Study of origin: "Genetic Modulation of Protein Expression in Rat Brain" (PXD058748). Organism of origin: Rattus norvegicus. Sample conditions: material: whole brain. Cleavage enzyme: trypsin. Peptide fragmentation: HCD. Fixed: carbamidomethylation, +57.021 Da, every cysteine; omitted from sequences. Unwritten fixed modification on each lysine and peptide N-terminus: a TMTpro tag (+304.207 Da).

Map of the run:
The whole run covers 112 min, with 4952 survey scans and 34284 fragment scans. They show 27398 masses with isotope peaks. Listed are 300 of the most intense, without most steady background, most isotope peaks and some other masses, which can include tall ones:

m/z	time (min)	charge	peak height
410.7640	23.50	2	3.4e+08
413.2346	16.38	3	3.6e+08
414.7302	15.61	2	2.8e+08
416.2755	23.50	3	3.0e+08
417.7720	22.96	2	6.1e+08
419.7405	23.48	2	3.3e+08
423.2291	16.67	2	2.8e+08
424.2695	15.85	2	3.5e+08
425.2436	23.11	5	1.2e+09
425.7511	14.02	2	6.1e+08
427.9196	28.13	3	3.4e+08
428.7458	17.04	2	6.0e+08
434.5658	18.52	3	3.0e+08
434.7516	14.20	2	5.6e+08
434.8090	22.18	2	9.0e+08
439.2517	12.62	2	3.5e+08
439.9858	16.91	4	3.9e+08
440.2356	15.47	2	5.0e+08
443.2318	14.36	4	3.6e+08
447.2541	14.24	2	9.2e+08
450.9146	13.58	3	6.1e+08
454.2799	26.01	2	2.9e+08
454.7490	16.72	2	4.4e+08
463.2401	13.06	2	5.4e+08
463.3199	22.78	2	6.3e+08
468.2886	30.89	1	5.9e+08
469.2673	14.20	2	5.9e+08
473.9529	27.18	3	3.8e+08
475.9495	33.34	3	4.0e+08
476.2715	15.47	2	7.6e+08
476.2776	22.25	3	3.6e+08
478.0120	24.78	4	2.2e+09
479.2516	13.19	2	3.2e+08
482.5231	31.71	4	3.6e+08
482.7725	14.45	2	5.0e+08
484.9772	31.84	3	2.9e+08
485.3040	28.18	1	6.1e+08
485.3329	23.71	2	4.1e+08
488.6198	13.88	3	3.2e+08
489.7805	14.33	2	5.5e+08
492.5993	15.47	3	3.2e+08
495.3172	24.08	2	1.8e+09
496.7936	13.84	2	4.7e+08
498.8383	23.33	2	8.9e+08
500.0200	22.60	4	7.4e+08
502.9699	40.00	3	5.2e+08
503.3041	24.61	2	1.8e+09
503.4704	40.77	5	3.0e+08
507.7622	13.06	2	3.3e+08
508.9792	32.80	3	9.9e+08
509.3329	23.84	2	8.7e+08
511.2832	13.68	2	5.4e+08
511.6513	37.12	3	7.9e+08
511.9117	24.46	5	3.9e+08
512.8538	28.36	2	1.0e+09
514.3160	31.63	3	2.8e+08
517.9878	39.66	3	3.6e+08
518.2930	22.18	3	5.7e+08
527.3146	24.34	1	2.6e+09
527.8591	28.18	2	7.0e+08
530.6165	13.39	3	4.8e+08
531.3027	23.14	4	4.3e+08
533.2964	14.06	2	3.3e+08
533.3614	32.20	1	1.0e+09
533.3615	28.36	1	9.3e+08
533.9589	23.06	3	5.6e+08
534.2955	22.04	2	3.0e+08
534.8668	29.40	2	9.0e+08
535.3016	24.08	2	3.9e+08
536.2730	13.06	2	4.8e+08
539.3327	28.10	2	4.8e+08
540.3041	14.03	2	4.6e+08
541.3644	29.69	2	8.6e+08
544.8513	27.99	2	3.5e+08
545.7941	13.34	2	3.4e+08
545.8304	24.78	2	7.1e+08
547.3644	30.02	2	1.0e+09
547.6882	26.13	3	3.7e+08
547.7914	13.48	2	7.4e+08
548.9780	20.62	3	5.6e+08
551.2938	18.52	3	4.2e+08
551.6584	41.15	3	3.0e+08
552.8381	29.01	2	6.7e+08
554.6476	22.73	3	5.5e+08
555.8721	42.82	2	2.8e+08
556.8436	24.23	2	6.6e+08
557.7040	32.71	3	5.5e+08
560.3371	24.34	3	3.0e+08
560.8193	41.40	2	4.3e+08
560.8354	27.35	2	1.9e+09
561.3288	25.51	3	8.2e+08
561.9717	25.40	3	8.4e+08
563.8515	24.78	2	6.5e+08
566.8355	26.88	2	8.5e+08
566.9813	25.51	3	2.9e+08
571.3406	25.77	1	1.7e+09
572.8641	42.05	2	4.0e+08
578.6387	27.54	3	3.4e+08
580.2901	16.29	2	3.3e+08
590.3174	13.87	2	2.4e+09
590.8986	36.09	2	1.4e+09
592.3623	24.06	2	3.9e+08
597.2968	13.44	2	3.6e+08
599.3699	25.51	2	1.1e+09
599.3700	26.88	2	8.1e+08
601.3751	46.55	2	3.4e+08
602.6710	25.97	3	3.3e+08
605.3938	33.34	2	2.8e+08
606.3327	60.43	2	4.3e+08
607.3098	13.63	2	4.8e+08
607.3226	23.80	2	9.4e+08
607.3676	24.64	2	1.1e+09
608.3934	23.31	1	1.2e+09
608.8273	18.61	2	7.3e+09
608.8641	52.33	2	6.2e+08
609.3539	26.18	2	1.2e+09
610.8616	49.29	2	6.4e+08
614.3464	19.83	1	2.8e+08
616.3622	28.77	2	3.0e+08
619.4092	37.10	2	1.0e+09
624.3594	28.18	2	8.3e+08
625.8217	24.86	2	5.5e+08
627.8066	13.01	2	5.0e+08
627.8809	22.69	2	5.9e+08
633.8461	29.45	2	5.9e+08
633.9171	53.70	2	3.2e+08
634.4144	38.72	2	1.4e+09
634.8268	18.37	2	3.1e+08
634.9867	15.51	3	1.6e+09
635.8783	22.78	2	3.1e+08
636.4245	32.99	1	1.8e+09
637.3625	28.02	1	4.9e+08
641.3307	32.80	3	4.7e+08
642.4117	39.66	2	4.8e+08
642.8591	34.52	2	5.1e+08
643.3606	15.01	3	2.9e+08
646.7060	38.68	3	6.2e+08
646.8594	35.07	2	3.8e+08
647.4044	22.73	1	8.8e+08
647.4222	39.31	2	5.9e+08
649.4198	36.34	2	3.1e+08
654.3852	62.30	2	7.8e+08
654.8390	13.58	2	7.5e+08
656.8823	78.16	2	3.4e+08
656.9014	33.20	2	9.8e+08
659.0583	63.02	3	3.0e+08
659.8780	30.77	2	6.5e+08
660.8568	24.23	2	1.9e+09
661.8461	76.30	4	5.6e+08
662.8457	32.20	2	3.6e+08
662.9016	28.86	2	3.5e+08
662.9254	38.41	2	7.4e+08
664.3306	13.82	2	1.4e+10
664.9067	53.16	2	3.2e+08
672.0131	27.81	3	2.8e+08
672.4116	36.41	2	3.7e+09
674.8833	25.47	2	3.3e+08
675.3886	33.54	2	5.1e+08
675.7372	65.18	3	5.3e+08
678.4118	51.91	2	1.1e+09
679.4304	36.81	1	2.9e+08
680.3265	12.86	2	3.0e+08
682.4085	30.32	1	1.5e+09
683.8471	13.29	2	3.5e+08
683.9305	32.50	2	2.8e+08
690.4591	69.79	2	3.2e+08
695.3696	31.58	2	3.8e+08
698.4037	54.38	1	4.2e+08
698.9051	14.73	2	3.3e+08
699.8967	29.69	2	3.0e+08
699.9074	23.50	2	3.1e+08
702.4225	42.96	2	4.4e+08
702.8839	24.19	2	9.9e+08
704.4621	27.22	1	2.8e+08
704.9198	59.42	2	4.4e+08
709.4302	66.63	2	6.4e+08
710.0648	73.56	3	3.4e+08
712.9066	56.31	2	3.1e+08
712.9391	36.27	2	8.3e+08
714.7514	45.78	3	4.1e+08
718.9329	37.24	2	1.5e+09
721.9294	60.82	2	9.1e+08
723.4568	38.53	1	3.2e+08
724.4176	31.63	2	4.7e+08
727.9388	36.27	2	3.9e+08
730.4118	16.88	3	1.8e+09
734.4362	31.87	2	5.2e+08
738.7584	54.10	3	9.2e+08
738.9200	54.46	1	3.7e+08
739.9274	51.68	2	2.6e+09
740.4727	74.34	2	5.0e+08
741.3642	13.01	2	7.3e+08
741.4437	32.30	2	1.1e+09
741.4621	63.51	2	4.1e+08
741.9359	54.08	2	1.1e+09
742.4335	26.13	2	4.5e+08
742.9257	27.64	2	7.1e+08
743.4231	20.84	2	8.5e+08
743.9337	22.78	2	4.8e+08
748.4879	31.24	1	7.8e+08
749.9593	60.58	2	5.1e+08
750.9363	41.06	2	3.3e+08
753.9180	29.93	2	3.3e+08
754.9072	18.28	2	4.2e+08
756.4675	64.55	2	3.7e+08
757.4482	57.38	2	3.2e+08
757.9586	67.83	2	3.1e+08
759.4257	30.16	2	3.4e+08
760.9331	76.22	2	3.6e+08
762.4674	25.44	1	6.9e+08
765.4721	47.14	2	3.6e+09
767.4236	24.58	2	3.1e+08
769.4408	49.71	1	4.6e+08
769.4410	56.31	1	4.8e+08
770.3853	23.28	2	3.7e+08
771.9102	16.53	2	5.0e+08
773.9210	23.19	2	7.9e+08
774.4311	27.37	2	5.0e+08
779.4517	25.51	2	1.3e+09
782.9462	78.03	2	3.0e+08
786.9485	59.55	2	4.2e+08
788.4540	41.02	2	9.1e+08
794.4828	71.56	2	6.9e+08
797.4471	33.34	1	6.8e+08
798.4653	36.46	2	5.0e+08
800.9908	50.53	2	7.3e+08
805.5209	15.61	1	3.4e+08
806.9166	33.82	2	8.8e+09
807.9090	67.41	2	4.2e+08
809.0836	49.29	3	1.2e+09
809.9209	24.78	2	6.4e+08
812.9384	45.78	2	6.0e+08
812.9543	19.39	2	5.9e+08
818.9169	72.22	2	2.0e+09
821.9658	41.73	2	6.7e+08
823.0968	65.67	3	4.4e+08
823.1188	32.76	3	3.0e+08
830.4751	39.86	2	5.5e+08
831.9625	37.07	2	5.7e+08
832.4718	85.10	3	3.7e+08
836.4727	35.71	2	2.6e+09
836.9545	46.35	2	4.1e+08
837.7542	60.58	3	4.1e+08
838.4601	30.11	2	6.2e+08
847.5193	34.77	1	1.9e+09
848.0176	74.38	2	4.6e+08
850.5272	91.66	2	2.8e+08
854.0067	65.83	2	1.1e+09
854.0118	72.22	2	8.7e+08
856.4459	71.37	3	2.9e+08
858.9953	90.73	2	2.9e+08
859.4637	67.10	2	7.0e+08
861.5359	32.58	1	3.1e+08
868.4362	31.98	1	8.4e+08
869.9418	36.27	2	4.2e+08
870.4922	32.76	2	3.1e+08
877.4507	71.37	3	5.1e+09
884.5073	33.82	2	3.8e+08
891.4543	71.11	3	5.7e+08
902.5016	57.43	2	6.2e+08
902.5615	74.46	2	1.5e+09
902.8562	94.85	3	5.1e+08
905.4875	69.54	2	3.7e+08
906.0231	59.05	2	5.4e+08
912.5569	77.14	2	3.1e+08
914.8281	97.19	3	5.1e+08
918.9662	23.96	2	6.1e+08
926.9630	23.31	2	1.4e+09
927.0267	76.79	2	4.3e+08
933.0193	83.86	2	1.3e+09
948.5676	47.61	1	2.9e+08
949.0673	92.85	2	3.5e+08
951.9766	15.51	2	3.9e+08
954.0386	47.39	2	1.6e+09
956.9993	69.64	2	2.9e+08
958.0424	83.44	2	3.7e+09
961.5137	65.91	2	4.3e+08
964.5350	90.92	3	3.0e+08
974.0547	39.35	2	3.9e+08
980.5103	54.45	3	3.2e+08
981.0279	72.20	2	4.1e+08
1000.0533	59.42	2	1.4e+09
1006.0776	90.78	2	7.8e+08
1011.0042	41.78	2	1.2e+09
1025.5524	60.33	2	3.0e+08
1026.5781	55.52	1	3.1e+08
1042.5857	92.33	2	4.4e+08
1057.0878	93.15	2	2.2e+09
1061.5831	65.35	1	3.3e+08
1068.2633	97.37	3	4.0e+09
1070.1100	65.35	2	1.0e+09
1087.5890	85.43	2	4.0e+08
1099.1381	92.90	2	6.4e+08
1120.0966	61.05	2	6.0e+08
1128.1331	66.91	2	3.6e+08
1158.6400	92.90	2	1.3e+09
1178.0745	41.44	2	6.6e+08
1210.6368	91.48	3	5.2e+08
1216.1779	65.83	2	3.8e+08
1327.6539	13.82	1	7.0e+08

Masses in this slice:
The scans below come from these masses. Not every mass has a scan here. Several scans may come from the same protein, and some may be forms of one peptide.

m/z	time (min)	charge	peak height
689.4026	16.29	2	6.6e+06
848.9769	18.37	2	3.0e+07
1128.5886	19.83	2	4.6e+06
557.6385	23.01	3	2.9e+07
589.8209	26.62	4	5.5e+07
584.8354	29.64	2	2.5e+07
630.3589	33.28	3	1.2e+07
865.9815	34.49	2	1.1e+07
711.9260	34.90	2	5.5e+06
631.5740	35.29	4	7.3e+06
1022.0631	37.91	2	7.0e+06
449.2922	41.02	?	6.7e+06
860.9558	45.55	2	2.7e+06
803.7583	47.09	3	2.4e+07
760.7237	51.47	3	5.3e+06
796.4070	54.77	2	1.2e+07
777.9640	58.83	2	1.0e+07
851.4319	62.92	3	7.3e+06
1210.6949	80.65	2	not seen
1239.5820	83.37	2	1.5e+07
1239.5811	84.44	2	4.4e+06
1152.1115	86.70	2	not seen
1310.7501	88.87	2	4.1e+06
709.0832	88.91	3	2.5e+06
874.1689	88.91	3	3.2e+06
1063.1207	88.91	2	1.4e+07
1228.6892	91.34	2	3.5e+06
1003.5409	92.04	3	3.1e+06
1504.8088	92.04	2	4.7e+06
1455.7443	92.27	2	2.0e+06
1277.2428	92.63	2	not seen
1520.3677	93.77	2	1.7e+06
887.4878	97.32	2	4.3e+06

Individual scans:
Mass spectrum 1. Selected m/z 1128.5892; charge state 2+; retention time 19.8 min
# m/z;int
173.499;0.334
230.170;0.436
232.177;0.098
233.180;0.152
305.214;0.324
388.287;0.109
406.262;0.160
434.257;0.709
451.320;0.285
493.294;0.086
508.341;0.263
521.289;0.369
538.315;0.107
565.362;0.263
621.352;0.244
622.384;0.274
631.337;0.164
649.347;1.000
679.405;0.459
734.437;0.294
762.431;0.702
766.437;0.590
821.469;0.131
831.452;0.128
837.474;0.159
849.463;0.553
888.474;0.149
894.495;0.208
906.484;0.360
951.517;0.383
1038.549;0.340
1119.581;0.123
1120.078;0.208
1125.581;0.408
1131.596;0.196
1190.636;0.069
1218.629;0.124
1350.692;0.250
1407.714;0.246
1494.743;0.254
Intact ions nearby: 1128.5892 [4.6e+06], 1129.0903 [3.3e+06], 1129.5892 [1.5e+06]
Interpreted peaks:
451.32,y1
508.34,y2
565.36,y3
622.38,y4
679.41,y5
766.44,y6
837.47,y7
894.50,y8
951.52,y9
1038.55,y10
1125.58,y11
1350.69,y13
1407.71,y14
1494.74,y15
434.26,b1
521.29,b2
649.35,b3
762.43,b4
849.46,b5
906.48,b6
1131.60,b8
1218.63,b9
631.34,b3-18
831.45,b5-18
888.47,b6-18
406.26,a1
493.29,a2
621.35,a3
734.44,a4
821.47,a5
1190.64,a9
1119.58,precursor-18^2+
1120.08,precursor-17^2+
305.21,intact tag
Candidate: ESQLSGPQSSGGASGGGGK
Confidence in the match: near certain, 99%
Lower-ranked matches: none
From: AFG3 like matrix AAA peptidase subunit 2 (Afg3l2, F1LN92)

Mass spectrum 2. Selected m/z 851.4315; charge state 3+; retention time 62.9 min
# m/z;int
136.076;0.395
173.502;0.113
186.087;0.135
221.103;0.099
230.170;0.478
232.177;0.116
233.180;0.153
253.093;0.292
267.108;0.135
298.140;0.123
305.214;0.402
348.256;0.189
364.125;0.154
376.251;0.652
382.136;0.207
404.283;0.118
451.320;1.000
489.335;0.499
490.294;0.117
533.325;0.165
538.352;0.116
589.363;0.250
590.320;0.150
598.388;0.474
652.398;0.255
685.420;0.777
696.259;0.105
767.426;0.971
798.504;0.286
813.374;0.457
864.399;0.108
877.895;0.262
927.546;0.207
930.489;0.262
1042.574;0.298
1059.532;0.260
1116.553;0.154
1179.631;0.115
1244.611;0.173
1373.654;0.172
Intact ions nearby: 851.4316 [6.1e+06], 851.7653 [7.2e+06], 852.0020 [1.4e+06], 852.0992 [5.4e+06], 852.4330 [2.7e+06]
Interpreted peaks:
451.32,y1
598.39,y2
685.42,y3
798.50,y4
927.55,y5
1042.57,y6
1179.63,y7
590.32,y7^2+
376.25,b1
489.34,b2
652.40,b3
767.43,b4
930.49,b5
1059.53,b6
1116.55,b7
1244.61,b8
1373.65,b9
813.37,b11^2+
877.90,b12^2+
348.26,a1
186.09,int GQ
253.09,int HD
267.11,int EH
364.13,int EHD-18
382.14,int EHD
136.08,Y immonium
305.21,intact tag
Candidate: ALYDYEGQEHDELSFK
Confidence in the match: near certain, 99%
Lower-ranked matches: none
From: Protein kinase C and casein kinase substrate in neurons 2 protein (Pacsin2, Q9QY17)

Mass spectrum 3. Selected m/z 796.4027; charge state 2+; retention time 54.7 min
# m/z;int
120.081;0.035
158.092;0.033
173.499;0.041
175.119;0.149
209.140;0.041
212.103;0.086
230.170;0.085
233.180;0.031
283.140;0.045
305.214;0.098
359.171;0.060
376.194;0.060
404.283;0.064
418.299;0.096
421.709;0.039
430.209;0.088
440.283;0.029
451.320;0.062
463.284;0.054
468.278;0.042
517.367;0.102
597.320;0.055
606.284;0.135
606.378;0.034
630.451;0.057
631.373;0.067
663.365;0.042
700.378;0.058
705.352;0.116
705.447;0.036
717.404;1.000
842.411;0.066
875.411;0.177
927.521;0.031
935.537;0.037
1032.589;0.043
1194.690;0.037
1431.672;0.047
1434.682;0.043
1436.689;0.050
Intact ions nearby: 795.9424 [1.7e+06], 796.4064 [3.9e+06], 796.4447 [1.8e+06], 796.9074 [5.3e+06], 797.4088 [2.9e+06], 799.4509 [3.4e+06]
Interpreted peaks:
175.12,y1
717.40,y6
468.28,b1
597.32,b2
875.41,b4
158.09,y1-17
700.38,y6-17
440.28,a1
212.10,int PN
359.17,int PNF
430.21,int PNFA
120.08,F immonium
305.21,intact tag
Candidate: YEYDPNFAIR
Confidence in the match: very likely, 90%
Lower-ranked matches: none
From: 5'-nucleotidase domain containing 3 (Nt5dc3, D3ZAI6)

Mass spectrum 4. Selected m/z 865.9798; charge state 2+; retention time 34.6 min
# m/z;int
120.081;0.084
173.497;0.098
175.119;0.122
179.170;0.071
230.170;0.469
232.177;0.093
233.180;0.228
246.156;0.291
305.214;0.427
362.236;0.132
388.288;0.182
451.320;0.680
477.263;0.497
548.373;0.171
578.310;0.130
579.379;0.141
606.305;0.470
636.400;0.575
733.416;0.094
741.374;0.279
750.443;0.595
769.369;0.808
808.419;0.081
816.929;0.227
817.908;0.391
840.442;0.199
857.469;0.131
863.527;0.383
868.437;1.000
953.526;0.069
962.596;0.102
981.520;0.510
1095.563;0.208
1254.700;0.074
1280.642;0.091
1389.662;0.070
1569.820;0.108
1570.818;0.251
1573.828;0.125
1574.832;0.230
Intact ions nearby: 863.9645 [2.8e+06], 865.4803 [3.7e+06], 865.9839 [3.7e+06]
Interpreted peaks:
451.32,y1
579.38,y2
636.40,y3
750.44,y4
863.53,y5
962.60,y6
1254.70,y8
362.24,b1
477.26,b2
606.31,b3
769.37,b4
868.44,b5
981.52,b6
1095.56,b7
1280.64,b9
733.42,y4-17
578.31,a3
741.37,a4
840.44,a5
953.53,a6
857.47,precursor-17^2+
305.21,intact tag
Candidate: GDEYVINGQK
Confidence in the match: near certain, 99%
Lower-ranked matches: none
From: Medium-chain specific acyl-CoA dehydrogenase, mitochondrial (Acadm, P08503)

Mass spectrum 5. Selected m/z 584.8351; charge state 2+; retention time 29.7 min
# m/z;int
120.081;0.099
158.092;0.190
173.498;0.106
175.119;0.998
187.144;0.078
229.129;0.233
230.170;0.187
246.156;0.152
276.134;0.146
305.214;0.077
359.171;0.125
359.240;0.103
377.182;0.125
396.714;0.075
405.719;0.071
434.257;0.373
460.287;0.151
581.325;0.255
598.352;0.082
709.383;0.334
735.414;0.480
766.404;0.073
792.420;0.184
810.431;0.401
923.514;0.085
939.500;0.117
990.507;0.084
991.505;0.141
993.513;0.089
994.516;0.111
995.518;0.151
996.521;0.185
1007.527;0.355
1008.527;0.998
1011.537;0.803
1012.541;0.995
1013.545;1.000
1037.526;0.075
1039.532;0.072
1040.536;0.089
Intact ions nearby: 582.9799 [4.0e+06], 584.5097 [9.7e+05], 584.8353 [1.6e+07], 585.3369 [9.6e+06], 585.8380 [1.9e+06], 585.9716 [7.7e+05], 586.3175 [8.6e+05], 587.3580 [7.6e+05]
Interpreted peaks:
175.12,y1
246.16,y2
359.24,y3
460.29,y4
735.41,y6
434.26,b1
581.33,b2
709.38,b3
810.43,b4
923.51,b5
158.09,y1-17
229.13,y2-17
792.42,b4-18
359.17,int FQT-18
377.18,int FQT
120.08,F immonium
305.21,intact tag
Candidate: EFQTIAR
Confidence in the match: near certain, 99%
Lower-ranked matches: none
From: Medium-chain specific acyl-CoA dehydrogenase, mitochondrial (Acadm, P08503)

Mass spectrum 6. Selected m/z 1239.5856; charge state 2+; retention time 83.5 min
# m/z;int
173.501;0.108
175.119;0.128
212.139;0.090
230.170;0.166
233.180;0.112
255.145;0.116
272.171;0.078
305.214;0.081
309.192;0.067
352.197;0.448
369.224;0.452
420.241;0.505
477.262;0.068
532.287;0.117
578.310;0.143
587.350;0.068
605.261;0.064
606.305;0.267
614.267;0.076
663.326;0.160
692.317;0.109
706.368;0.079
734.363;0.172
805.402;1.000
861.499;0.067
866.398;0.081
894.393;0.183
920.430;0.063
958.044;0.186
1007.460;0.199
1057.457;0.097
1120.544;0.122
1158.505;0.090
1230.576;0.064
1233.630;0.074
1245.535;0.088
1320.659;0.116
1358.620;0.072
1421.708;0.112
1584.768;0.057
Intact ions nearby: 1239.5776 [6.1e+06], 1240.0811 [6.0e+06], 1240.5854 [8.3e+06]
Interpreted peaks:
175.12,y1
272.17,y2
369.22,y3
532.29,y4
692.32,y5
805.40,y6
920.43,y7
1007.46,y8
1120.54,y9
1233.63,y10
1320.66,y11
1421.71,y12
1584.77,y13
420.24,b1
477.26,b2
606.31,b3
663.33,b4
734.36,b5
894.39,b6
1057.46,b7
1158.51,b8
1245.54,b9
1358.62,b10
255.15,y2-17
352.20,y3-17
578.31,a3
706.37,a5
866.40,a6
1230.58,precursor-18^2+
305.21,intact tag
Candidate: DGEGACYTSLISDICYPPR
Confidence in the match: near certain, 99%
Lower-ranked matches: none
From: Reticulon (Rtn1, M0R608)

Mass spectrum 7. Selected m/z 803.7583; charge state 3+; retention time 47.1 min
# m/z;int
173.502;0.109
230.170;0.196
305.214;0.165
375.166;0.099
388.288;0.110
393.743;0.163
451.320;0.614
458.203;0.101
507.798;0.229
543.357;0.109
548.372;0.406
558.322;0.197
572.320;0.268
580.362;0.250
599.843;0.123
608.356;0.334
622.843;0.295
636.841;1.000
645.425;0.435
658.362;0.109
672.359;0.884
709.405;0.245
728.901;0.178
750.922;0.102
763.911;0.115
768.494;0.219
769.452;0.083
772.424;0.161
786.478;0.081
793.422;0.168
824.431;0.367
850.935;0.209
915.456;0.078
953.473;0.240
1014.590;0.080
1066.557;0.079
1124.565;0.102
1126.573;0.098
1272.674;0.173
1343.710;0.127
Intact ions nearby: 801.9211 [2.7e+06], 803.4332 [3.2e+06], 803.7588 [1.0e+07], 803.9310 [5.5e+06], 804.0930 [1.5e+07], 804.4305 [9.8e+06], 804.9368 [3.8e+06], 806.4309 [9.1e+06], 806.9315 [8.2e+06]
Interpreted peaks:
451.32,y1
580.36,y2
709.41,y3
824.43,y4
953.47,y5
1066.56,y6
786.48,b4
393.74,b4^2+
1014.59,b6
507.80,b6^2+
572.32,b7^2+
1272.67,b8
636.84,b8^2+
1343.71,b9
672.36,b9^2+
728.90,b10^2+
793.42,b11^2+
850.94,b12^2+
915.46,b13^2+
543.36,b2-17
769.45,b4-17
305.21,intact tag
Candidate: RVPEVEEEALEDEEK
Confidence in the match: near certain, 99%
Lower-ranked matches: none
From: U4/U6.U5 tri-snRNP-associated protein 1 (Sart1, Q5XIW8)

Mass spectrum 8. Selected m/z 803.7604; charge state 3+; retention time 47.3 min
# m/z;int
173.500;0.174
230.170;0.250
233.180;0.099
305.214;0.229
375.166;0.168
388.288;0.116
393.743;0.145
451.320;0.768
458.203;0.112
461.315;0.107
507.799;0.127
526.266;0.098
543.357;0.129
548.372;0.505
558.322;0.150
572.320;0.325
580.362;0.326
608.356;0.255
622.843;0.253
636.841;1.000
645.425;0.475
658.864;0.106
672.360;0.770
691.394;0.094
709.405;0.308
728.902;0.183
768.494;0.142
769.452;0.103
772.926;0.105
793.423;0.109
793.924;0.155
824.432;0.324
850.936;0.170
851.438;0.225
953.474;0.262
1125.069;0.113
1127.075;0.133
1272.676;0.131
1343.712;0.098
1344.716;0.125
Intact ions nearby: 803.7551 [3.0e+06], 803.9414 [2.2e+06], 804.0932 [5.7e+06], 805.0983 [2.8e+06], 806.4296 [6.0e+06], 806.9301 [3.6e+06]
The same precursor as scan 7 and at about the same time. Shared peaks include that scan's b10^2+, b11^2+, b12^2+, y1, y2, y3, y4 and y5.
Interpreted peaks:
451.32,y1
580.36,y2
709.41,y3
824.43,y4
953.47,y5
461.32,b1
393.74,b4^2+
507.80,b6^2+
572.32,b7^2+
1272.68,b8
636.84,b8^2+
1343.71,b9
672.36,b9^2+
728.90,b10^2+
793.42,b11^2+
850.94,b12^2+
691.39,y3-18
543.36,b2-17
769.45,b4-17
305.21,intact tag
793.92,b11^2+ M+1
851.44,b12^2+ M+1
1344.72,b9 M+1
Candidate: RVPEVEEEALEDEEK
Confidence in the match: near certain, 99%
Lower-ranked matches: none
From: U4/U6.U5 tri-snRNP-associated protein 1 (Sart1, Q5XIW8)

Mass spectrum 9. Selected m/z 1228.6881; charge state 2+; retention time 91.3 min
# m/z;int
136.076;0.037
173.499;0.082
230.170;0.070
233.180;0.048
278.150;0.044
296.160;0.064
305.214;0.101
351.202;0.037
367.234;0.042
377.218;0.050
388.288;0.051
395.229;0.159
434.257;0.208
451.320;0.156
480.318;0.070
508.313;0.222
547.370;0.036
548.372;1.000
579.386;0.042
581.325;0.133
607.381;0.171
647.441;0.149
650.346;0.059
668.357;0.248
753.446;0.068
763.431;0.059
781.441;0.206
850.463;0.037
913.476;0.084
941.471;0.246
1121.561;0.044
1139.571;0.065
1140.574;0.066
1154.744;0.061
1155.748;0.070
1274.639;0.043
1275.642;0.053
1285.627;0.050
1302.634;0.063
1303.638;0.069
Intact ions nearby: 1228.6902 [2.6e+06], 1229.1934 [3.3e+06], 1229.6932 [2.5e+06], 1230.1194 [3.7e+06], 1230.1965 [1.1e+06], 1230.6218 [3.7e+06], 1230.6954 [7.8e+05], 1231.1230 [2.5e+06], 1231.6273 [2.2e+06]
Interpreted peaks:
451.32,y1
548.37,y2
647.44,y3
1154.74,y8
434.26,b1
581.33,b2
668.36,b3
781.44,b4
941.47,b5
1139.57,b7
1302.63,b8
650.35,b3-18
763.43,b4-18
1121.56,b7-18
753.45,a4
913.48,a5
1274.64,a8
278.15,int PPT-18
296.16,int PPT
395.23,int PPTV
508.31,int PPTVI
607.38,int PPTVIV
136.08,Y immonium
305.21,intact tag
1140.57,b7 M+1
1155.75,y8 M+1
1275.64,a8 M+1
1303.64,b8 M+1
Candidate: EFSICPTYPPTVIVPK
Confidence in the match: near certain, 99%
Lower-ranked matches: none
From: Myotubularin-related protein 9 (Mtmr9, A6K6G4)

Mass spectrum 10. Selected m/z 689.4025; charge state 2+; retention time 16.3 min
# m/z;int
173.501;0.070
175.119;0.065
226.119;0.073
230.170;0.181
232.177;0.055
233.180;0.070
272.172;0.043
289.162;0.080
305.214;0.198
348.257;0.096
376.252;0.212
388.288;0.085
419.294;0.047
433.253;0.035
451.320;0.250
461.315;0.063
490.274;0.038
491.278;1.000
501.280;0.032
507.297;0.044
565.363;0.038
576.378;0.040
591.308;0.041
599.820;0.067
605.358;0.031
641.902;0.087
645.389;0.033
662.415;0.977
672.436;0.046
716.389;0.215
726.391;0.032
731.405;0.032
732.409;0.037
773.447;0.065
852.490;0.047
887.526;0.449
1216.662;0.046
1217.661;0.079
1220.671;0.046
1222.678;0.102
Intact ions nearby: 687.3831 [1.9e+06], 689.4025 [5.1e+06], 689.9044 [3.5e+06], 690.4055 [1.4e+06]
Interpreted peaks:
451.32,y1
565.36,y2
662.42,y3
887.53,y5
376.25,b1
491.28,b2
716.39,b4
645.39,y3-17
773.45,y4-17
348.26,a1
226.12,int PQ
305.21,intact tag
Candidate: ADPQPNK
Confidence in the match: near certain, 99%
Lower-ranked matches: none
From: RCR-type E3 ubiquitin transferase (Mycbp2, A0A8I6A2N3)

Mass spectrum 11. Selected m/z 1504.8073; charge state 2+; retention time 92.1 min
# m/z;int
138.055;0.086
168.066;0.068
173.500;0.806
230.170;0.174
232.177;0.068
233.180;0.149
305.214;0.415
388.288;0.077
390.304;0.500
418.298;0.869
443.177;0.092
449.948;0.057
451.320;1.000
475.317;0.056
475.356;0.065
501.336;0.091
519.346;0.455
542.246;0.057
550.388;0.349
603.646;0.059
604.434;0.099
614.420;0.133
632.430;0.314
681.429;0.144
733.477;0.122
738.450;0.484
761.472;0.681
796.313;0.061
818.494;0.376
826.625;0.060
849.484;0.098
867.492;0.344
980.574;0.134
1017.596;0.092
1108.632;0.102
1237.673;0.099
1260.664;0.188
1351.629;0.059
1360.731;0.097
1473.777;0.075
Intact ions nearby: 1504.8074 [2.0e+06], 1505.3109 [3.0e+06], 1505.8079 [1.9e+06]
Interpreted peaks:
451.32,y1
550.39,y2
681.43,y3
738.45,y4
867.49,y5
980.57,y6
1108.63,y7
1237.67,y8
418.30,b1
519.35,b2
632.43,b3
761.47,b4
818.49,b5
1260.66,b9
1473.78,b11
849.48,y5-18
501.34,b2-18
614.42,b3-18
390.30,a1
604.43,a3
733.48,a4
443.18,int PTED
542.25,int PTEDV
305.21,intact tag
Candidate: ITLEGPTEDVNVAQEQIEGMVK
Confidence in the match: near certain, 99%
Lower-ranked matches: none
From: Vigilin (Hdlbp, Q9Z1A6)

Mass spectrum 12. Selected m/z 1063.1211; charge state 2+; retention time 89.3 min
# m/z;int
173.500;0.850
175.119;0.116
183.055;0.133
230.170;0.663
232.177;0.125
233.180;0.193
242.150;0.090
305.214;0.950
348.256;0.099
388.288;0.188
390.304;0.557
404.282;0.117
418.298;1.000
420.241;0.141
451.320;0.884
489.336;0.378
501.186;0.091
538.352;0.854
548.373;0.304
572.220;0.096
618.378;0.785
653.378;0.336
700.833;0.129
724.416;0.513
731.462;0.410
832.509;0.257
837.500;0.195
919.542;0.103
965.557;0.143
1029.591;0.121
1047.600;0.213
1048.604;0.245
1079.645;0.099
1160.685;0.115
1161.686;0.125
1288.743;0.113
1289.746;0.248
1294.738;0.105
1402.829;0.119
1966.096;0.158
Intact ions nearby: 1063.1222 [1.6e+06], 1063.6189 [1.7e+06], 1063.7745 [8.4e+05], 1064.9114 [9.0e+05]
Interpreted peaks:
451.32,y1
538.35,y2
653.38,y3
724.42,y4
837.50,y5
965.56,y6
418.30,b1
489.34,b2
618.38,b3
731.46,b4
832.51,b5
919.54,b6
1047.60,b7
1160.69,b8
1288.74,b9
1029.59,b7-18
390.30,a1
242.15,int QL
305.21,intact tag
1048.60,b7 M+1
1161.69,b8 M+1
Candidate: IAELTSQLQLADSK
Confidence in the match: near certain, 99%
Lower-ranked matches: none
From: Protein phosphatase 1 regulatory subunit 21 (Ppp1r21, F1LYZ8)

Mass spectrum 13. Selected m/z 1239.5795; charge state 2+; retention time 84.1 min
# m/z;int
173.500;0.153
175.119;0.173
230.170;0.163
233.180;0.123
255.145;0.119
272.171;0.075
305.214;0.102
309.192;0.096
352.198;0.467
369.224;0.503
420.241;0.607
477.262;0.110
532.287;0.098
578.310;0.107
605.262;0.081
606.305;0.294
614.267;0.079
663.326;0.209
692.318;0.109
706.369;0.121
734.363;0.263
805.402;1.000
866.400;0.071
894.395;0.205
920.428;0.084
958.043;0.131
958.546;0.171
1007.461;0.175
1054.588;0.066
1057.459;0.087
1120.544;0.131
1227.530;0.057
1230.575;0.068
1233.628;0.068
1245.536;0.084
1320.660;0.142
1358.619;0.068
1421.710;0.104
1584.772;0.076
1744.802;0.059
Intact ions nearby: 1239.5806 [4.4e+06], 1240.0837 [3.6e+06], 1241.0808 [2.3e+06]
Same precursor as scan 6. Recurring here: that scan's y6, y7, y8, y9, y10, y11, y12 and y13.
Interpreted peaks:
175.12,y1
272.17,y2
369.22,y3
532.29,y4
692.32,y5
805.40,y6
920.43,y7
1007.46,y8
1120.54,y9
1233.63,y10
1320.66,y11
1421.71,y12
1584.77,y13
1744.80,y14
420.24,b1
477.26,b2
606.31,b3
663.33,b4
734.36,b5
894.40,b6
1057.46,b7
1245.54,b9
1358.62,b10
255.15,y2-17
352.20,y3-17
1227.53,b9-18
578.31,a3
706.37,a5
866.40,a6
1230.58,precursor-18^2+
305.21,intact tag
Candidate: DGEGACYTSLISDICYPPR
Confidence in the match: near certain, 99%
Lower-ranked matches: none
From: Reticulon (Rtn1, M0R608)

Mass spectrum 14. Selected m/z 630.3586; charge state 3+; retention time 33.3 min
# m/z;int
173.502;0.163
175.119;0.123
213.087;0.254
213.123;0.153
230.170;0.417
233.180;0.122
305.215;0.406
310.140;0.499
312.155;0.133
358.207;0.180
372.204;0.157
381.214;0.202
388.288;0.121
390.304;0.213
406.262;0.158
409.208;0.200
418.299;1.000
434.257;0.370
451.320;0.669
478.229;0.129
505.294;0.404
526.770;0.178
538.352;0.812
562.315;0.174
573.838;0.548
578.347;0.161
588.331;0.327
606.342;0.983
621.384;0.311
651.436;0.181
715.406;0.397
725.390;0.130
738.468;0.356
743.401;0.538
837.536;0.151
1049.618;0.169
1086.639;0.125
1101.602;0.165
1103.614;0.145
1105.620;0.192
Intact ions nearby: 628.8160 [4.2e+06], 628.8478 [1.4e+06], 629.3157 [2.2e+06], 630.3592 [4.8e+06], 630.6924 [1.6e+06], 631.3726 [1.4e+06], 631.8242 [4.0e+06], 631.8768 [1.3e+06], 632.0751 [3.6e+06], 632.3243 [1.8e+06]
Interpreted peaks:
451.32,y1
538.35,y2
651.44,y3
738.47,y4
837.54,y5
1049.62,y7
573.84,y8^2+
434.26,b1
505.29,b2
606.34,b3
743.40,b4
372.20,b4^2+
526.77,b7^2+
588.33,b3-18
725.39,b4-18
406.26,a1
578.35,a3
715.41,a4
213.09,int PD
310.14,int PPD
312.16,int PDV
409.21,int PPDV
305.22,intact tag
Candidate: EATHPPDVSISK
Confidence in the match: near certain, 99%
Lower-ranked matches: none
From: Transforming, acidic coiled-coil containing protein 2 (Tacc2, A0A0G2K598)

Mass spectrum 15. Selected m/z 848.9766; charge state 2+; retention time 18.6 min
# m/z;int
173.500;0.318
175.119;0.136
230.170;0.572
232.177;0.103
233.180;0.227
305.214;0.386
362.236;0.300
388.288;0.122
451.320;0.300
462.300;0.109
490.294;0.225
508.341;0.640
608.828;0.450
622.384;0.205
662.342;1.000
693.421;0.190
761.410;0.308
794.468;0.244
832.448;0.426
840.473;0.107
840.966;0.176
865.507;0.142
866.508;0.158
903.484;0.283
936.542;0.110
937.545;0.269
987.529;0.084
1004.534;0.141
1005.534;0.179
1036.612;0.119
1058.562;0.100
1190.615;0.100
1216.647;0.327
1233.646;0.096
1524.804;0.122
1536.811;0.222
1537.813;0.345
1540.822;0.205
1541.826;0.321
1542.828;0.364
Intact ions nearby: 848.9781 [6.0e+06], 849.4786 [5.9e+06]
Interpreted peaks:
451.32,y1
508.34,y2
622.38,y3
693.42,y4
794.47,y5
865.51,y6
936.54,y7
362.24,b1
490.29,b2
662.34,b4
761.41,b5
832.45,b6
903.48,b7
1004.53,b8
462.30,a2
305.21,intact tag
866.51,y6 M+1
Candidate: GQGDVAATANGK
Confidence in the match: near certain, 99%
Lower-ranked matches: none
From: C-Jun-amino-terminal kinase-interacting protein 3 (Mapk8ip3, E9PSK7)

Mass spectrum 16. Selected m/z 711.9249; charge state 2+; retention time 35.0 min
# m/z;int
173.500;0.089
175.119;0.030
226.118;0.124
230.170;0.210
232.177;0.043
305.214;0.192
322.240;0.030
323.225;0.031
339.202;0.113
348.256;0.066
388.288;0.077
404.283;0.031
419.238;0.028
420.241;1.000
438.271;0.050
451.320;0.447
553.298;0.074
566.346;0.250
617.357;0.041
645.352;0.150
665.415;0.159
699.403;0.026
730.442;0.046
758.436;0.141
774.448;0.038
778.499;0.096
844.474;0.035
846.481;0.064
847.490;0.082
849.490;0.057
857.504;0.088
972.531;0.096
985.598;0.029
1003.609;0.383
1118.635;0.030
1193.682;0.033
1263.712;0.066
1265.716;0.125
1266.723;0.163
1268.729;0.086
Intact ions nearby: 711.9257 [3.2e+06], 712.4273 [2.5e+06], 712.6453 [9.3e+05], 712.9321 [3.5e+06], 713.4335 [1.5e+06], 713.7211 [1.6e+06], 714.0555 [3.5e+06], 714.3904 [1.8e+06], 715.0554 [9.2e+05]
Interpreted peaks:
451.32,y1
566.35,y2
665.42,y3
778.50,y4
1003.61,y6
420.24,b1
645.35,b3
758.44,b4
857.50,b5
972.53,b6
985.60,y6-18
617.36,a3
730.44,a4
226.12,int PQ
339.20,int PQL
438.27,int PQLV
553.30,int PQLVD
305.21,intact tag
Candidate: DPQLVDK
Confidence in the match: near certain, 99%
Lower-ranked matches: none
From: Protein S100 (S100z, A0ABK0LJT5)

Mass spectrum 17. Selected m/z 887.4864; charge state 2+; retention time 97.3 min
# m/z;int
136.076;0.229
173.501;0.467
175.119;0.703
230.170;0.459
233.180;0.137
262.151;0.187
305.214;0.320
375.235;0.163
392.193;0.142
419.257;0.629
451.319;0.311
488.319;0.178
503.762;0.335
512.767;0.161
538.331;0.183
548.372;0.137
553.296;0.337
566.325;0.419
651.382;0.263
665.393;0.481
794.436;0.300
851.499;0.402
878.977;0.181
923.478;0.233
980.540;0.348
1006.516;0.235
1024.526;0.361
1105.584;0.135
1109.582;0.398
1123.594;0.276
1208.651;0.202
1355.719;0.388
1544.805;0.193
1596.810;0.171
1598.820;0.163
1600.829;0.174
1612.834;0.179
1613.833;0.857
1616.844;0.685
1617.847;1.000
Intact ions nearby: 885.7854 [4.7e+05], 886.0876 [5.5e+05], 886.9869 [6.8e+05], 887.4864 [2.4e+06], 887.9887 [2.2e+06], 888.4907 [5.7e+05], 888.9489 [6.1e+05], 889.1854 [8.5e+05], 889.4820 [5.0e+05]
Interpreted peaks:
175.12,y1
262.15,y2
375.24,y3
488.32,y4
651.38,y5
851.50,y7
980.54,y8
1109.58,y9
1208.65,y10
1355.72,y11
419.26,b1
566.33,b2
665.39,b3
794.44,b4
923.48,b5
1024.53,b6
1123.59,b7
1006.52,b6-18
1105.58,b7-18
538.33,a2
878.98,precursor-17^2+
136.08,Y immonium
305.21,intact tag
Candidate: NFVEETVYLLSR
Confidence in the match: near certain, 99%
Lower-ranked matches: none
From: Vacuolar protein sorting-associated protein 41 homolog (Vps41, A0A8I5ZWM9)

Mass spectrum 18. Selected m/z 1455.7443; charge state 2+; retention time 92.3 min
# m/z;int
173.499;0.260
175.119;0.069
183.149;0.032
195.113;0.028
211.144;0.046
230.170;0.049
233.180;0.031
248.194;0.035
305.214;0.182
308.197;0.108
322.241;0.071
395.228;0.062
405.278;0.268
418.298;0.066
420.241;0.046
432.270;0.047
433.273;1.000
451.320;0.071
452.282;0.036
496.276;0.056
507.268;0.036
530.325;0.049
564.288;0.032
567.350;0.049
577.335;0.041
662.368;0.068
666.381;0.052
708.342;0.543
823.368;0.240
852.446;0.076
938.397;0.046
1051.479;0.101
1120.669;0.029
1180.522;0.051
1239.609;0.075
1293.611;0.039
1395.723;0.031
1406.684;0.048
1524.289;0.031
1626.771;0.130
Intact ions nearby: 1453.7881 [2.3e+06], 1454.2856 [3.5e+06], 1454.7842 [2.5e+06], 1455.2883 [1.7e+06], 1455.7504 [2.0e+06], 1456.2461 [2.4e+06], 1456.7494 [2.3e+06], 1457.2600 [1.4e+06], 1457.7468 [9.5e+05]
Interpreted peaks:
175.12,y1
507.27,y4
564.29,y5
708.34,y7
823.37,y8
938.40,y9
1051.48,y10
1180.52,y11
1293.61,y12
1406.68,y13
1626.77,y15
1239.61,y24^2+
433.27,b1
530.33,b2
405.28,a1
183.15,int PL-28
195.11,int PP
211.14,int PL
308.20,int PPL
395.23,int PPLS
496.28,int PPLST
305.21,intact tag
Candidate: QPPLSTVAADGYILELDDGSGGQFR
Confidence in the match: near certain, 99%
Lower-ranked matches: none
From: E3 ubiquitin-protein ligase TRIM9 (Trim9, Q91ZY8)

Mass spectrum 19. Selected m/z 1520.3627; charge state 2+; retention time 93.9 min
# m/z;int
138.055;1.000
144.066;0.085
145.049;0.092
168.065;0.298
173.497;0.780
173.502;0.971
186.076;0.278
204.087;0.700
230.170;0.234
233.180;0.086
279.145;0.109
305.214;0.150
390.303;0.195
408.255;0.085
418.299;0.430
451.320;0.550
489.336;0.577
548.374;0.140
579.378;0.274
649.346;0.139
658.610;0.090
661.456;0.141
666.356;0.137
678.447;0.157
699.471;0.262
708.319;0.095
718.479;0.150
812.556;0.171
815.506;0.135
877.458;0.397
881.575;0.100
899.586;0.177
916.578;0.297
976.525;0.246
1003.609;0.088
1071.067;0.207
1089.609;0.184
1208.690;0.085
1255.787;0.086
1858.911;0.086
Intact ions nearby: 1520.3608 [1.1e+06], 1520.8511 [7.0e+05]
Interpreted peaks:
451.32,y1
661.46,y3
718.48,y4
916.58,y6
1003.61,y7
1071.07,y18^2+
418.30,b1
489.34,b2
699.47,b4
812.56,b5
899.59,b6
881.58,b6-18
390.30,a1
305.21,intact tag
Candidate: LAPLLSPPSPDVDSTLESPTGPLK
Confidence in the match: very likely, 90%
Lower-ranked matches: none
From: Inner nuclear membrane protein Man1 (Lemd3, A0A8I6GK62)

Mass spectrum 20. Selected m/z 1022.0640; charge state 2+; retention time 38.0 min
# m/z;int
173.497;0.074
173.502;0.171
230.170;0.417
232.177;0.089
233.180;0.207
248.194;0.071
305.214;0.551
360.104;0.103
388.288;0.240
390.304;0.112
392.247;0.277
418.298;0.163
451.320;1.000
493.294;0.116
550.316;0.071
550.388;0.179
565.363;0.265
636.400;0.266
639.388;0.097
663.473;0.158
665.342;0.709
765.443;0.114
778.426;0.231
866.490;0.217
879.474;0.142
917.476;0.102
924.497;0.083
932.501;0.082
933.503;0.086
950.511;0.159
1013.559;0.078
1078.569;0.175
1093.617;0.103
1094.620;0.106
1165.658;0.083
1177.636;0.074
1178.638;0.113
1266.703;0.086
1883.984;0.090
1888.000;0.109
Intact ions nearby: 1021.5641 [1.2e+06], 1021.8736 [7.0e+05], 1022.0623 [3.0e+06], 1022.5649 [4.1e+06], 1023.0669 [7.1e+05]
Interpreted peaks:
451.32,y1
565.36,y2
636.40,y3
765.44,y4
866.49,y5
1093.62,y8
392.25,b1
493.29,b2
550.32,b3
665.34,b4
778.43,b5
879.47,b6
950.51,b7
1078.57,b9
1177.64,b10
932.50,b7-18
1013.56,precursor-17^2+
305.21,intact tag
933.50,b7-18 M+1
1094.62,y8 M+1
Candidate: STGDITAAGVTEANK
Confidence in the match: near certain, 99%
Lower-ranked matches: none
From: Tight junction protein 2 (Tjp2, A0ABK0LFN1)

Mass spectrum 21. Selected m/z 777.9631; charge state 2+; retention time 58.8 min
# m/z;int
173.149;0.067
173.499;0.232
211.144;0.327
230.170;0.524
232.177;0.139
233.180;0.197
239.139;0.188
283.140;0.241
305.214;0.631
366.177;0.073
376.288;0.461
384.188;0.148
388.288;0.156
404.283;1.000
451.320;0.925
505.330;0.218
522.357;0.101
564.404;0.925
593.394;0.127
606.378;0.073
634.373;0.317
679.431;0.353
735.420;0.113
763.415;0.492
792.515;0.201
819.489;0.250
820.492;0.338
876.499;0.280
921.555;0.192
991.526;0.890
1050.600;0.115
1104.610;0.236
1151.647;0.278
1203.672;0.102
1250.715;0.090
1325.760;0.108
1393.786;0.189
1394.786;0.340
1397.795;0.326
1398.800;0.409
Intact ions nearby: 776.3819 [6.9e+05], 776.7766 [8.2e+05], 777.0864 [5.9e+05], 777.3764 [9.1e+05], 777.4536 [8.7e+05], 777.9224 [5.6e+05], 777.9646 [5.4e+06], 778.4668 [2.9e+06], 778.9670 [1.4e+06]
Interpreted peaks:
451.32,y1
564.40,y2
679.43,y3
792.52,y4
921.56,y5
1050.60,y6
1151.65,y7
404.28,b1
505.33,b2
634.37,b3
763.42,b4
876.50,b5
991.53,b6
1104.61,b7
376.29,a1
606.38,a3
735.42,a4
305.21,intact tag
Candidate: VTEELDLK
Confidence in the match: near certain, 99%
Lower-ranked matches: none
From: Family with sequence similarity 184, member A (Fam184a, A0A8I5ZS46)

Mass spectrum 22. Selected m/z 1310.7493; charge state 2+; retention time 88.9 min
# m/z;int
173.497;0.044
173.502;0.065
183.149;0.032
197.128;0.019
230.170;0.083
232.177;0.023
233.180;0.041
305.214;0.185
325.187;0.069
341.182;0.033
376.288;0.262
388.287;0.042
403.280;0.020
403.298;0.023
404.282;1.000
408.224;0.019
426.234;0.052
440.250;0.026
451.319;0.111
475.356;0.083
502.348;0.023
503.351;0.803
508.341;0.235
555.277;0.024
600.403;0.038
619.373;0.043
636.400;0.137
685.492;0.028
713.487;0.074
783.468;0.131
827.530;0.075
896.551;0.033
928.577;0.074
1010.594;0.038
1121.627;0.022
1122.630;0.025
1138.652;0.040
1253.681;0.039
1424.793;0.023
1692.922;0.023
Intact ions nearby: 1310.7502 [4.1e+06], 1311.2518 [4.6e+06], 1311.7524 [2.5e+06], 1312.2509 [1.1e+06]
Interpreted peaks:
451.32,y1
508.34,y2
636.40,y3
783.47,y4
896.55,y5
1010.59,y6
1138.65,y7
1253.68,y8
1692.92,y13
404.28,b1
503.35,b2
600.40,b3
713.49,b4
827.53,b5
928.58,b6
619.37,y3-17
1121.63,y7-17
376.29,a1
475.36,a2
685.49,a4
197.13,int VP
325.19,int PIN
341.18,int PTAA
426.23,int PINT
440.25,int PTAAV
555.28,int PTAAVD
305.21,intact tag
1122.63,y7-17 M+1
Candidate: VVPINTPTAAVDQNLFQGK
Confidence in the match: near certain, 99%
Lower-ranked matches: none
From: tRNA (34-2'-O)-methyltransferase regulator WDR6 (Wdr6, Q5XFW6)

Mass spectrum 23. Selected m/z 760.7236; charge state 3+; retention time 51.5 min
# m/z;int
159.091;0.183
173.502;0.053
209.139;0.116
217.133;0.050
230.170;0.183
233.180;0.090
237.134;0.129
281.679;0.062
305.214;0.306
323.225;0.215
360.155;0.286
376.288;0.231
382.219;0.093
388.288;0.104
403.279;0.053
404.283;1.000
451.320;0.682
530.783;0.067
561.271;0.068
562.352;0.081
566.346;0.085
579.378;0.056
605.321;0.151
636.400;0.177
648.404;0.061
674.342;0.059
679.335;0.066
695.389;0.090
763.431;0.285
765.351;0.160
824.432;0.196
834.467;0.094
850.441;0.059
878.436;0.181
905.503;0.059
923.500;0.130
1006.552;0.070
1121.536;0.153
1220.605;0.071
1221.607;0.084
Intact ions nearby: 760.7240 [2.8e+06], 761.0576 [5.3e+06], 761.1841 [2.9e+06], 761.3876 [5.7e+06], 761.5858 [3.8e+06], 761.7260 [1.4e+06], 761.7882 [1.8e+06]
Interpreted peaks:
451.32,y1
566.35,y2
695.39,y3
824.43,y4
923.50,y5
530.78,y6^2+
605.32,b3
765.35,b4
878.44,b5
1121.54,b7
1220.61,b8
679.34,b9^2+
850.44,a5
159.09,W immonium
305.21,intact tag
1221.61,b8 M+1
Candidate: GQDCIWGVHVEEDK
Confidence in the match: near certain, 99%
Lower-ranked matches: none
From: Seizure related 6 homolog (Sez6, F1MA42)

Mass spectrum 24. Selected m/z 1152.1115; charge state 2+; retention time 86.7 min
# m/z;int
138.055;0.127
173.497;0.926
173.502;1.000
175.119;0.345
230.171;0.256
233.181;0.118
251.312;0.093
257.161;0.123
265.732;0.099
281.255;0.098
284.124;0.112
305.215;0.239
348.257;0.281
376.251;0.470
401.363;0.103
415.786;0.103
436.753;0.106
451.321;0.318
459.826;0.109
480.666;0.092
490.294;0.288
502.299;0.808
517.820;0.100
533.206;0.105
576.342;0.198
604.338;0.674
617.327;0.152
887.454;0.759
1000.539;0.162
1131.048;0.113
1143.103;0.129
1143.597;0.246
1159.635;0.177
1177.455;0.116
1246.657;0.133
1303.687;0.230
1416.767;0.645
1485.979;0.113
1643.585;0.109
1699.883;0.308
Interpreted peaks:
175.12,y1
502.30,y4
617.33,y5
1159.64,y10
1246.66,y11
1303.69,y12
1416.77,y13
1699.88,y16
376.25,b1
490.29,b2
604.34,b3
887.45,b6
1000.54,b7
257.16,y2-17
348.26,a1
576.34,a3
1143.10,precursor-18^2+
1143.60,precursor-17^2+
284.12,int PAD
305.22,intact tag
Candidate: ANNPADLGSLTNLTDEVVR
Confidence in the match: near certain, 99%
Lower-ranked matches: none
From: Zinc finger CCHC-type containing 14 (Zcchc14, M0R4K3)

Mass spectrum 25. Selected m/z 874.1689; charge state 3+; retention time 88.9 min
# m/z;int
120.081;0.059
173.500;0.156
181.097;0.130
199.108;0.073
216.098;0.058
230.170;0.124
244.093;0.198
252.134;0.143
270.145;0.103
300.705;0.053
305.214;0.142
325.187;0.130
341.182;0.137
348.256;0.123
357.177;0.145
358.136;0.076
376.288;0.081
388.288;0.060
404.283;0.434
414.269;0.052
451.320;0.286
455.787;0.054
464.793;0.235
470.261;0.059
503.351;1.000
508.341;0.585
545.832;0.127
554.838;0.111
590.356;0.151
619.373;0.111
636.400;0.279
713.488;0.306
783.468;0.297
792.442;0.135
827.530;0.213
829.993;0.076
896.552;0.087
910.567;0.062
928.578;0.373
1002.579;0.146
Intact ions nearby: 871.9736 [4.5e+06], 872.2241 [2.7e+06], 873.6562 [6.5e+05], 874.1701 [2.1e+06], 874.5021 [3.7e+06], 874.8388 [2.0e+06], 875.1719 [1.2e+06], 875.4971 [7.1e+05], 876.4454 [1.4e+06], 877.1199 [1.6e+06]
The same neutral mass as scan 22, in a different charge state and at about the same time. Recurring here: scan 22's b4, b5, b6, y1, y2, y3, y4 and y5.
Interpreted peaks:
451.32,y1
508.34,y2
636.40,y3
783.47,y4
896.55,y5
404.28,b1
503.35,b2
713.49,b4
827.53,b5
928.58,b6
619.37,y3-17
910.57,b6-18
376.29,a1
181.10,int TP-18
199.11,int TP
216.10,int NT
244.09,int DQ
252.13,int PTA-18
270.15,int PTA
325.19,int PIN
341.18,int PTAA
357.18,int AAVD
358.14,int DQN
120.08,F immonium
305.21,intact tag
Candidate: VVPINTPTAAVDQNLFQGK
Confidence in the match: near certain, 99%
Lower-ranked matches: none
From: tRNA (34-2'-O)-methyltransferase regulator WDR6 (Wdr6, Q5XFW6)

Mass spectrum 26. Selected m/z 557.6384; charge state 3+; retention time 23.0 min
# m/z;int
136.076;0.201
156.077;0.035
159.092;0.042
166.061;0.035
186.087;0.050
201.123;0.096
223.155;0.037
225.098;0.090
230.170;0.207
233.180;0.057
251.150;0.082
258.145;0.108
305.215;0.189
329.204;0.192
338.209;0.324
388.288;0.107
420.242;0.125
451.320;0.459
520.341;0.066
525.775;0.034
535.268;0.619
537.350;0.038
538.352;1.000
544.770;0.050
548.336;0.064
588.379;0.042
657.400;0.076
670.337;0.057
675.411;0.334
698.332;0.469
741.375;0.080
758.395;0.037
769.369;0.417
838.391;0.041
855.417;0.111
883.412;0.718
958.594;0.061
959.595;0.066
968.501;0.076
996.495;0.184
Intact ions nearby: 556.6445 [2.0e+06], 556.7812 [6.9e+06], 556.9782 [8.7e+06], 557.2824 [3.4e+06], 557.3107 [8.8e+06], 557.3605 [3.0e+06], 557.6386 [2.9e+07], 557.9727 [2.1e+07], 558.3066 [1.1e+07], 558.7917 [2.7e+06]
Interpreted peaks:
451.32,y1
538.35,y2
675.41,y3
338.21,y3^2+
420.24,b1
535.27,b2
698.33,b3
769.37,b4
883.41,b5
996.50,b6
520.34,y2-18
657.40,y3-18
329.20,y3-18^2+
670.34,a3
741.38,a4
855.42,a5
968.50,a6
186.09,int AN
223.16,int LH-28
225.10,int HS
251.15,int LH
136.08,Y immonium
305.22,intact tag
Candidate: DDYANLHSK
Confidence in the match: near certain, 99%
Lower-ranked matches: none
From: Geranylgeranyl pyrophosphate synthase (Ggps1, Q6F596)

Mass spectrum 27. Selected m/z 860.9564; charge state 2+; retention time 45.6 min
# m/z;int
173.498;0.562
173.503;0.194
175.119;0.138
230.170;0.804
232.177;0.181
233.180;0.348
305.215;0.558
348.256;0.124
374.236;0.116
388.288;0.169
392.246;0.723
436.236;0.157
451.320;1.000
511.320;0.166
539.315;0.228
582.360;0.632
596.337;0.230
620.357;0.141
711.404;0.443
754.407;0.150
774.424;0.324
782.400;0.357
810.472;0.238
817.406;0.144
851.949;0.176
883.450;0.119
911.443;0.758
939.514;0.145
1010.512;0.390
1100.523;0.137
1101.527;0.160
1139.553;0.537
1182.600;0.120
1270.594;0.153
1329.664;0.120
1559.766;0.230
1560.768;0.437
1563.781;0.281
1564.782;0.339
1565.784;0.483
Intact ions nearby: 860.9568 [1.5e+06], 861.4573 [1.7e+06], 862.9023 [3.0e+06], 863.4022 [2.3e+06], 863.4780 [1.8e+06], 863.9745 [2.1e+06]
Interpreted peaks:
451.32,y1
582.36,y2
711.40,y3
810.47,y4
939.51,y5
1182.60,y8
1329.66,y9
392.25,b1
539.32,b2
596.34,b3
782.40,b5
911.44,b6
1010.51,b7
1139.55,b8
1270.59,b9
511.32,a2
754.41,a5
883.45,a6
851.95,precursor-18^2+
305.22,intact tag
Candidate: SFGGEEVEMK
Confidence in the match: near certain, 99%
Lower-ranked matches: none
From: Rhophilin-2 (Rhpn2, D4A8N7)

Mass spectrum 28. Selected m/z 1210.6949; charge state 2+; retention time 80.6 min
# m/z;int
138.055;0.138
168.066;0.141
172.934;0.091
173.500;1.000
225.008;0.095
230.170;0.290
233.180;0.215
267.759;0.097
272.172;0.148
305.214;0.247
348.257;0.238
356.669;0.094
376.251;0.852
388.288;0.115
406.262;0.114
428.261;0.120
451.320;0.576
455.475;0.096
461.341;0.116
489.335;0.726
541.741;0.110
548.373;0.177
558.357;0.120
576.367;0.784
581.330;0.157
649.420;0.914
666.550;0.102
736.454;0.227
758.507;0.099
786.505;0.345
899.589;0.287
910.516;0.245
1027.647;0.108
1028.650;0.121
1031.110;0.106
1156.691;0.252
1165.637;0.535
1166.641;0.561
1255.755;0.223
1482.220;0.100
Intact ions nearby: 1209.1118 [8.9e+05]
Interpreted peaks:
451.32,y1
649.42,y3
736.45,y4
910.52,y6
1165.64,y9
376.25,b1
489.34,b2
576.37,b3
786.51,b5
899.59,b6
1027.65,b7
1156.69,b8
1255.76,b9
558.36,b3-18
348.26,a1
461.34,a2
548.37,a3
758.51,a5
581.33,int PLLQE
305.21,intact tag
1028.65,b7 M+1
1166.64,y9 M+1
Candidate: ALSPLLQEVPSASSSPTK
Confidence in the match: near certain, 99%
Lower-ranked matches: none
From: Protocadherin 17 (Predicted) (Pcdh17, A6HU20)

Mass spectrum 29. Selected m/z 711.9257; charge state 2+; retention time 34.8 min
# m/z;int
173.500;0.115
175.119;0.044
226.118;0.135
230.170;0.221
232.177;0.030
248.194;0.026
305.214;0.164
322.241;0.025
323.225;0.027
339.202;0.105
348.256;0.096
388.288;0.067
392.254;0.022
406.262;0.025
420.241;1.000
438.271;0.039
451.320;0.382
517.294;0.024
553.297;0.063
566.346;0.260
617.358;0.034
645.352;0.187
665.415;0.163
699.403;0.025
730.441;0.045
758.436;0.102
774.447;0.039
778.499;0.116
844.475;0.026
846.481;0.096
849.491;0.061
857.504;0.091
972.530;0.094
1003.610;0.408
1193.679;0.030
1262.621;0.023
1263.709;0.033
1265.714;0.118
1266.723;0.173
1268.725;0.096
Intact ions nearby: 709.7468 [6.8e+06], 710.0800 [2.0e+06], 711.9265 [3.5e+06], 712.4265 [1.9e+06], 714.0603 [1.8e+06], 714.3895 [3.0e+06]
The same precursor as scan 16 and at about the same time. Recurring here: scan 16's b4, b5, b6, y1, y2, y3, y4 and y6.
Interpreted peaks:
451.32,y1
566.35,y2
665.42,y3
778.50,y4
1003.61,y6
420.24,b1
517.29,b2
645.35,b3
758.44,b4
857.50,b5
972.53,b6
617.36,a3
730.44,a4
226.12,int PQ
339.20,int PQL
438.27,int PQLV
553.30,int PQLVD
305.21,intact tag
Candidate: DPQLVDK
Confidence in the match: near certain, 99%
Lower-ranked matches: none
From: Protein S100 (S100z, A0ABK0LJT5)

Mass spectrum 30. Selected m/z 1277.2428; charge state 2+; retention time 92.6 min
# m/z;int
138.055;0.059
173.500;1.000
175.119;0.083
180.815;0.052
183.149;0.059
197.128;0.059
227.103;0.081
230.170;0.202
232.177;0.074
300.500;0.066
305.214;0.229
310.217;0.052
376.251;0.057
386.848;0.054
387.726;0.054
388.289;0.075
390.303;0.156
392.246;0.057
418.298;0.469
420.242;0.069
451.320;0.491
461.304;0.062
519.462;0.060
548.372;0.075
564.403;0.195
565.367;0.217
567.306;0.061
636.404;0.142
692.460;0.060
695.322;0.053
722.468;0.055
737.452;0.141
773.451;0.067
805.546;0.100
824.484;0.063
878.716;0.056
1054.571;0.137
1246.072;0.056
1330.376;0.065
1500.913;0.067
Interpreted peaks:
451.32,y1
564.40,y2
692.46,y3
805.55,y4
418.30,b1
565.37,b2
636.40,b3
737.45,b4
824.48,b5
1054.57,b7
390.30,a1
197.13,int PV
227.10,int EP
305.21,intact tag
Candidate: IFATSTEPVLQQELQLK
Confidence in the match: near certain, 99%
Lower-ranked matches: none
From: RCR-type E3 ubiquitin transferase (Mycbp2, A0A8I6A2N3)

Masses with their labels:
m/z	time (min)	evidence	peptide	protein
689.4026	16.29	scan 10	ADPQPNK	Mycbp2
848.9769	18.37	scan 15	GQGDVAATANGK	Mapk8ip3
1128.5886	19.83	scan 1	ESQLSGPQSSGGASGGGGK	Afg3l2
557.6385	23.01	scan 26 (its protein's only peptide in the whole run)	DDYANLHSK	Ggps1 (rests on one peptide)
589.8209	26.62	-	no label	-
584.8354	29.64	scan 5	EFQTIAR	Acadm
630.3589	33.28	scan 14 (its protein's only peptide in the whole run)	EATHPPDVSISK	Tacc2 (rests on one peptide)
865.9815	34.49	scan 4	GDEYVINGQK	Acadm
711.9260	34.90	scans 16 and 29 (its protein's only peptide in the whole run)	DPQLVDK	S100z (rests on one peptide)
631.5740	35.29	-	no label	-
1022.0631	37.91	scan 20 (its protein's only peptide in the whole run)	STGDITAAGVTEANK	Tjp2 (rests on one peptide)
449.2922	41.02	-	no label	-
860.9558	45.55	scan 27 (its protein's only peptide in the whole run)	SFGGEEVEMK	Rhpn2 (rests on one peptide)
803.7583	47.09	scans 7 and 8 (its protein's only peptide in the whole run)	RVPEVEEEALEDEEK	Sart1 (rests on one peptide)
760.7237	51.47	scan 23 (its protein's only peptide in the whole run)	GQDCIWGVHVEEDK	Sez6 (rests on one peptide)
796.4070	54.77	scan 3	YEYDPNFAIR	Nt5dc3
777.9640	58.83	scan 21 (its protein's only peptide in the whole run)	VTEELDLK	Fam184a (rests on one peptide)
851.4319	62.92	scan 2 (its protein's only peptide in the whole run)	ALYDYEGQEHDELSFK	Pacsin2 (rests on one peptide)
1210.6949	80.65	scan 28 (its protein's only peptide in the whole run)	ALSPLLQEVPSASSSPTK	Pcdh17 (rests on one peptide)
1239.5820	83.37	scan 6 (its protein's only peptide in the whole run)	DGEGACYTSLISDICYPPR	Rtn1 (rests on one peptide)
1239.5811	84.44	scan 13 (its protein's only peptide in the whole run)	DGEGACYTSLISDICYPPR	Rtn1 (rests on one peptide)
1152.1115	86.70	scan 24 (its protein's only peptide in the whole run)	ANNPADLGSLTNLTDEVVR	Zcchc14 (rests on one peptide)
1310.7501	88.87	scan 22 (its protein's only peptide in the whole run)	VVPINTPTAAVDQNLFQGK	Wdr6 (rests on one peptide)
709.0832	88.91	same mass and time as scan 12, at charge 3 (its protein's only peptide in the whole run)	IAELTSQLQLADSK	Ppp1r21 (rests on one peptide)
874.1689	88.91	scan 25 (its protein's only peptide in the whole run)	VVPINTPTAAVDQNLFQGK	Wdr6 (rests on one peptide)
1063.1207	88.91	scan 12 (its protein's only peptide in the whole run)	IAELTSQLQLADSK	Ppp1r21 (rests on one peptide)
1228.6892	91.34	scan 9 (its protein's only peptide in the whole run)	EFSICPTYPPTVIVPK	Mtmr9 (rests on one peptide)
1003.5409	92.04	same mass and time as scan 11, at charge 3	ITLEGPTEDVNVAQEQIEGMVK	Hdlbp
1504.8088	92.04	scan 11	ITLEGPTEDVNVAQEQIEGMVK	Hdlbp
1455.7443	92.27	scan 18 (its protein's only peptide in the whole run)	QPPLSTVAADGYILELDDGSGGQFR	Trim9 (rests on one peptide)
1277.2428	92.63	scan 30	IFATSTEPVLQQELQLK	Mycbp2
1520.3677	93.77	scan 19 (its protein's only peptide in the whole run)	LAPLLSPPSPDVDSTLESPTGPLK	Lemd3 (rests on one peptide)
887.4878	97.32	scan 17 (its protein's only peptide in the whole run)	NFVEETVYLLSR	Vps41 (rests on one peptide)

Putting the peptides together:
- Scans 4 and 5: 2 peptides of Medium-chain specific acyl-CoA dehydrogenase, mitochondrial (Acadm, P08503). These scans cover residues 47-53 and 180-189 of its 421 residues.
- Scans 10 and 30: 2 peptides of RCR-type E3 ubiquitin transferase (Mycbp2, A0A8I6A2N3). These scans cover residues 600-616 and 2575-2581 of its 4865 residues.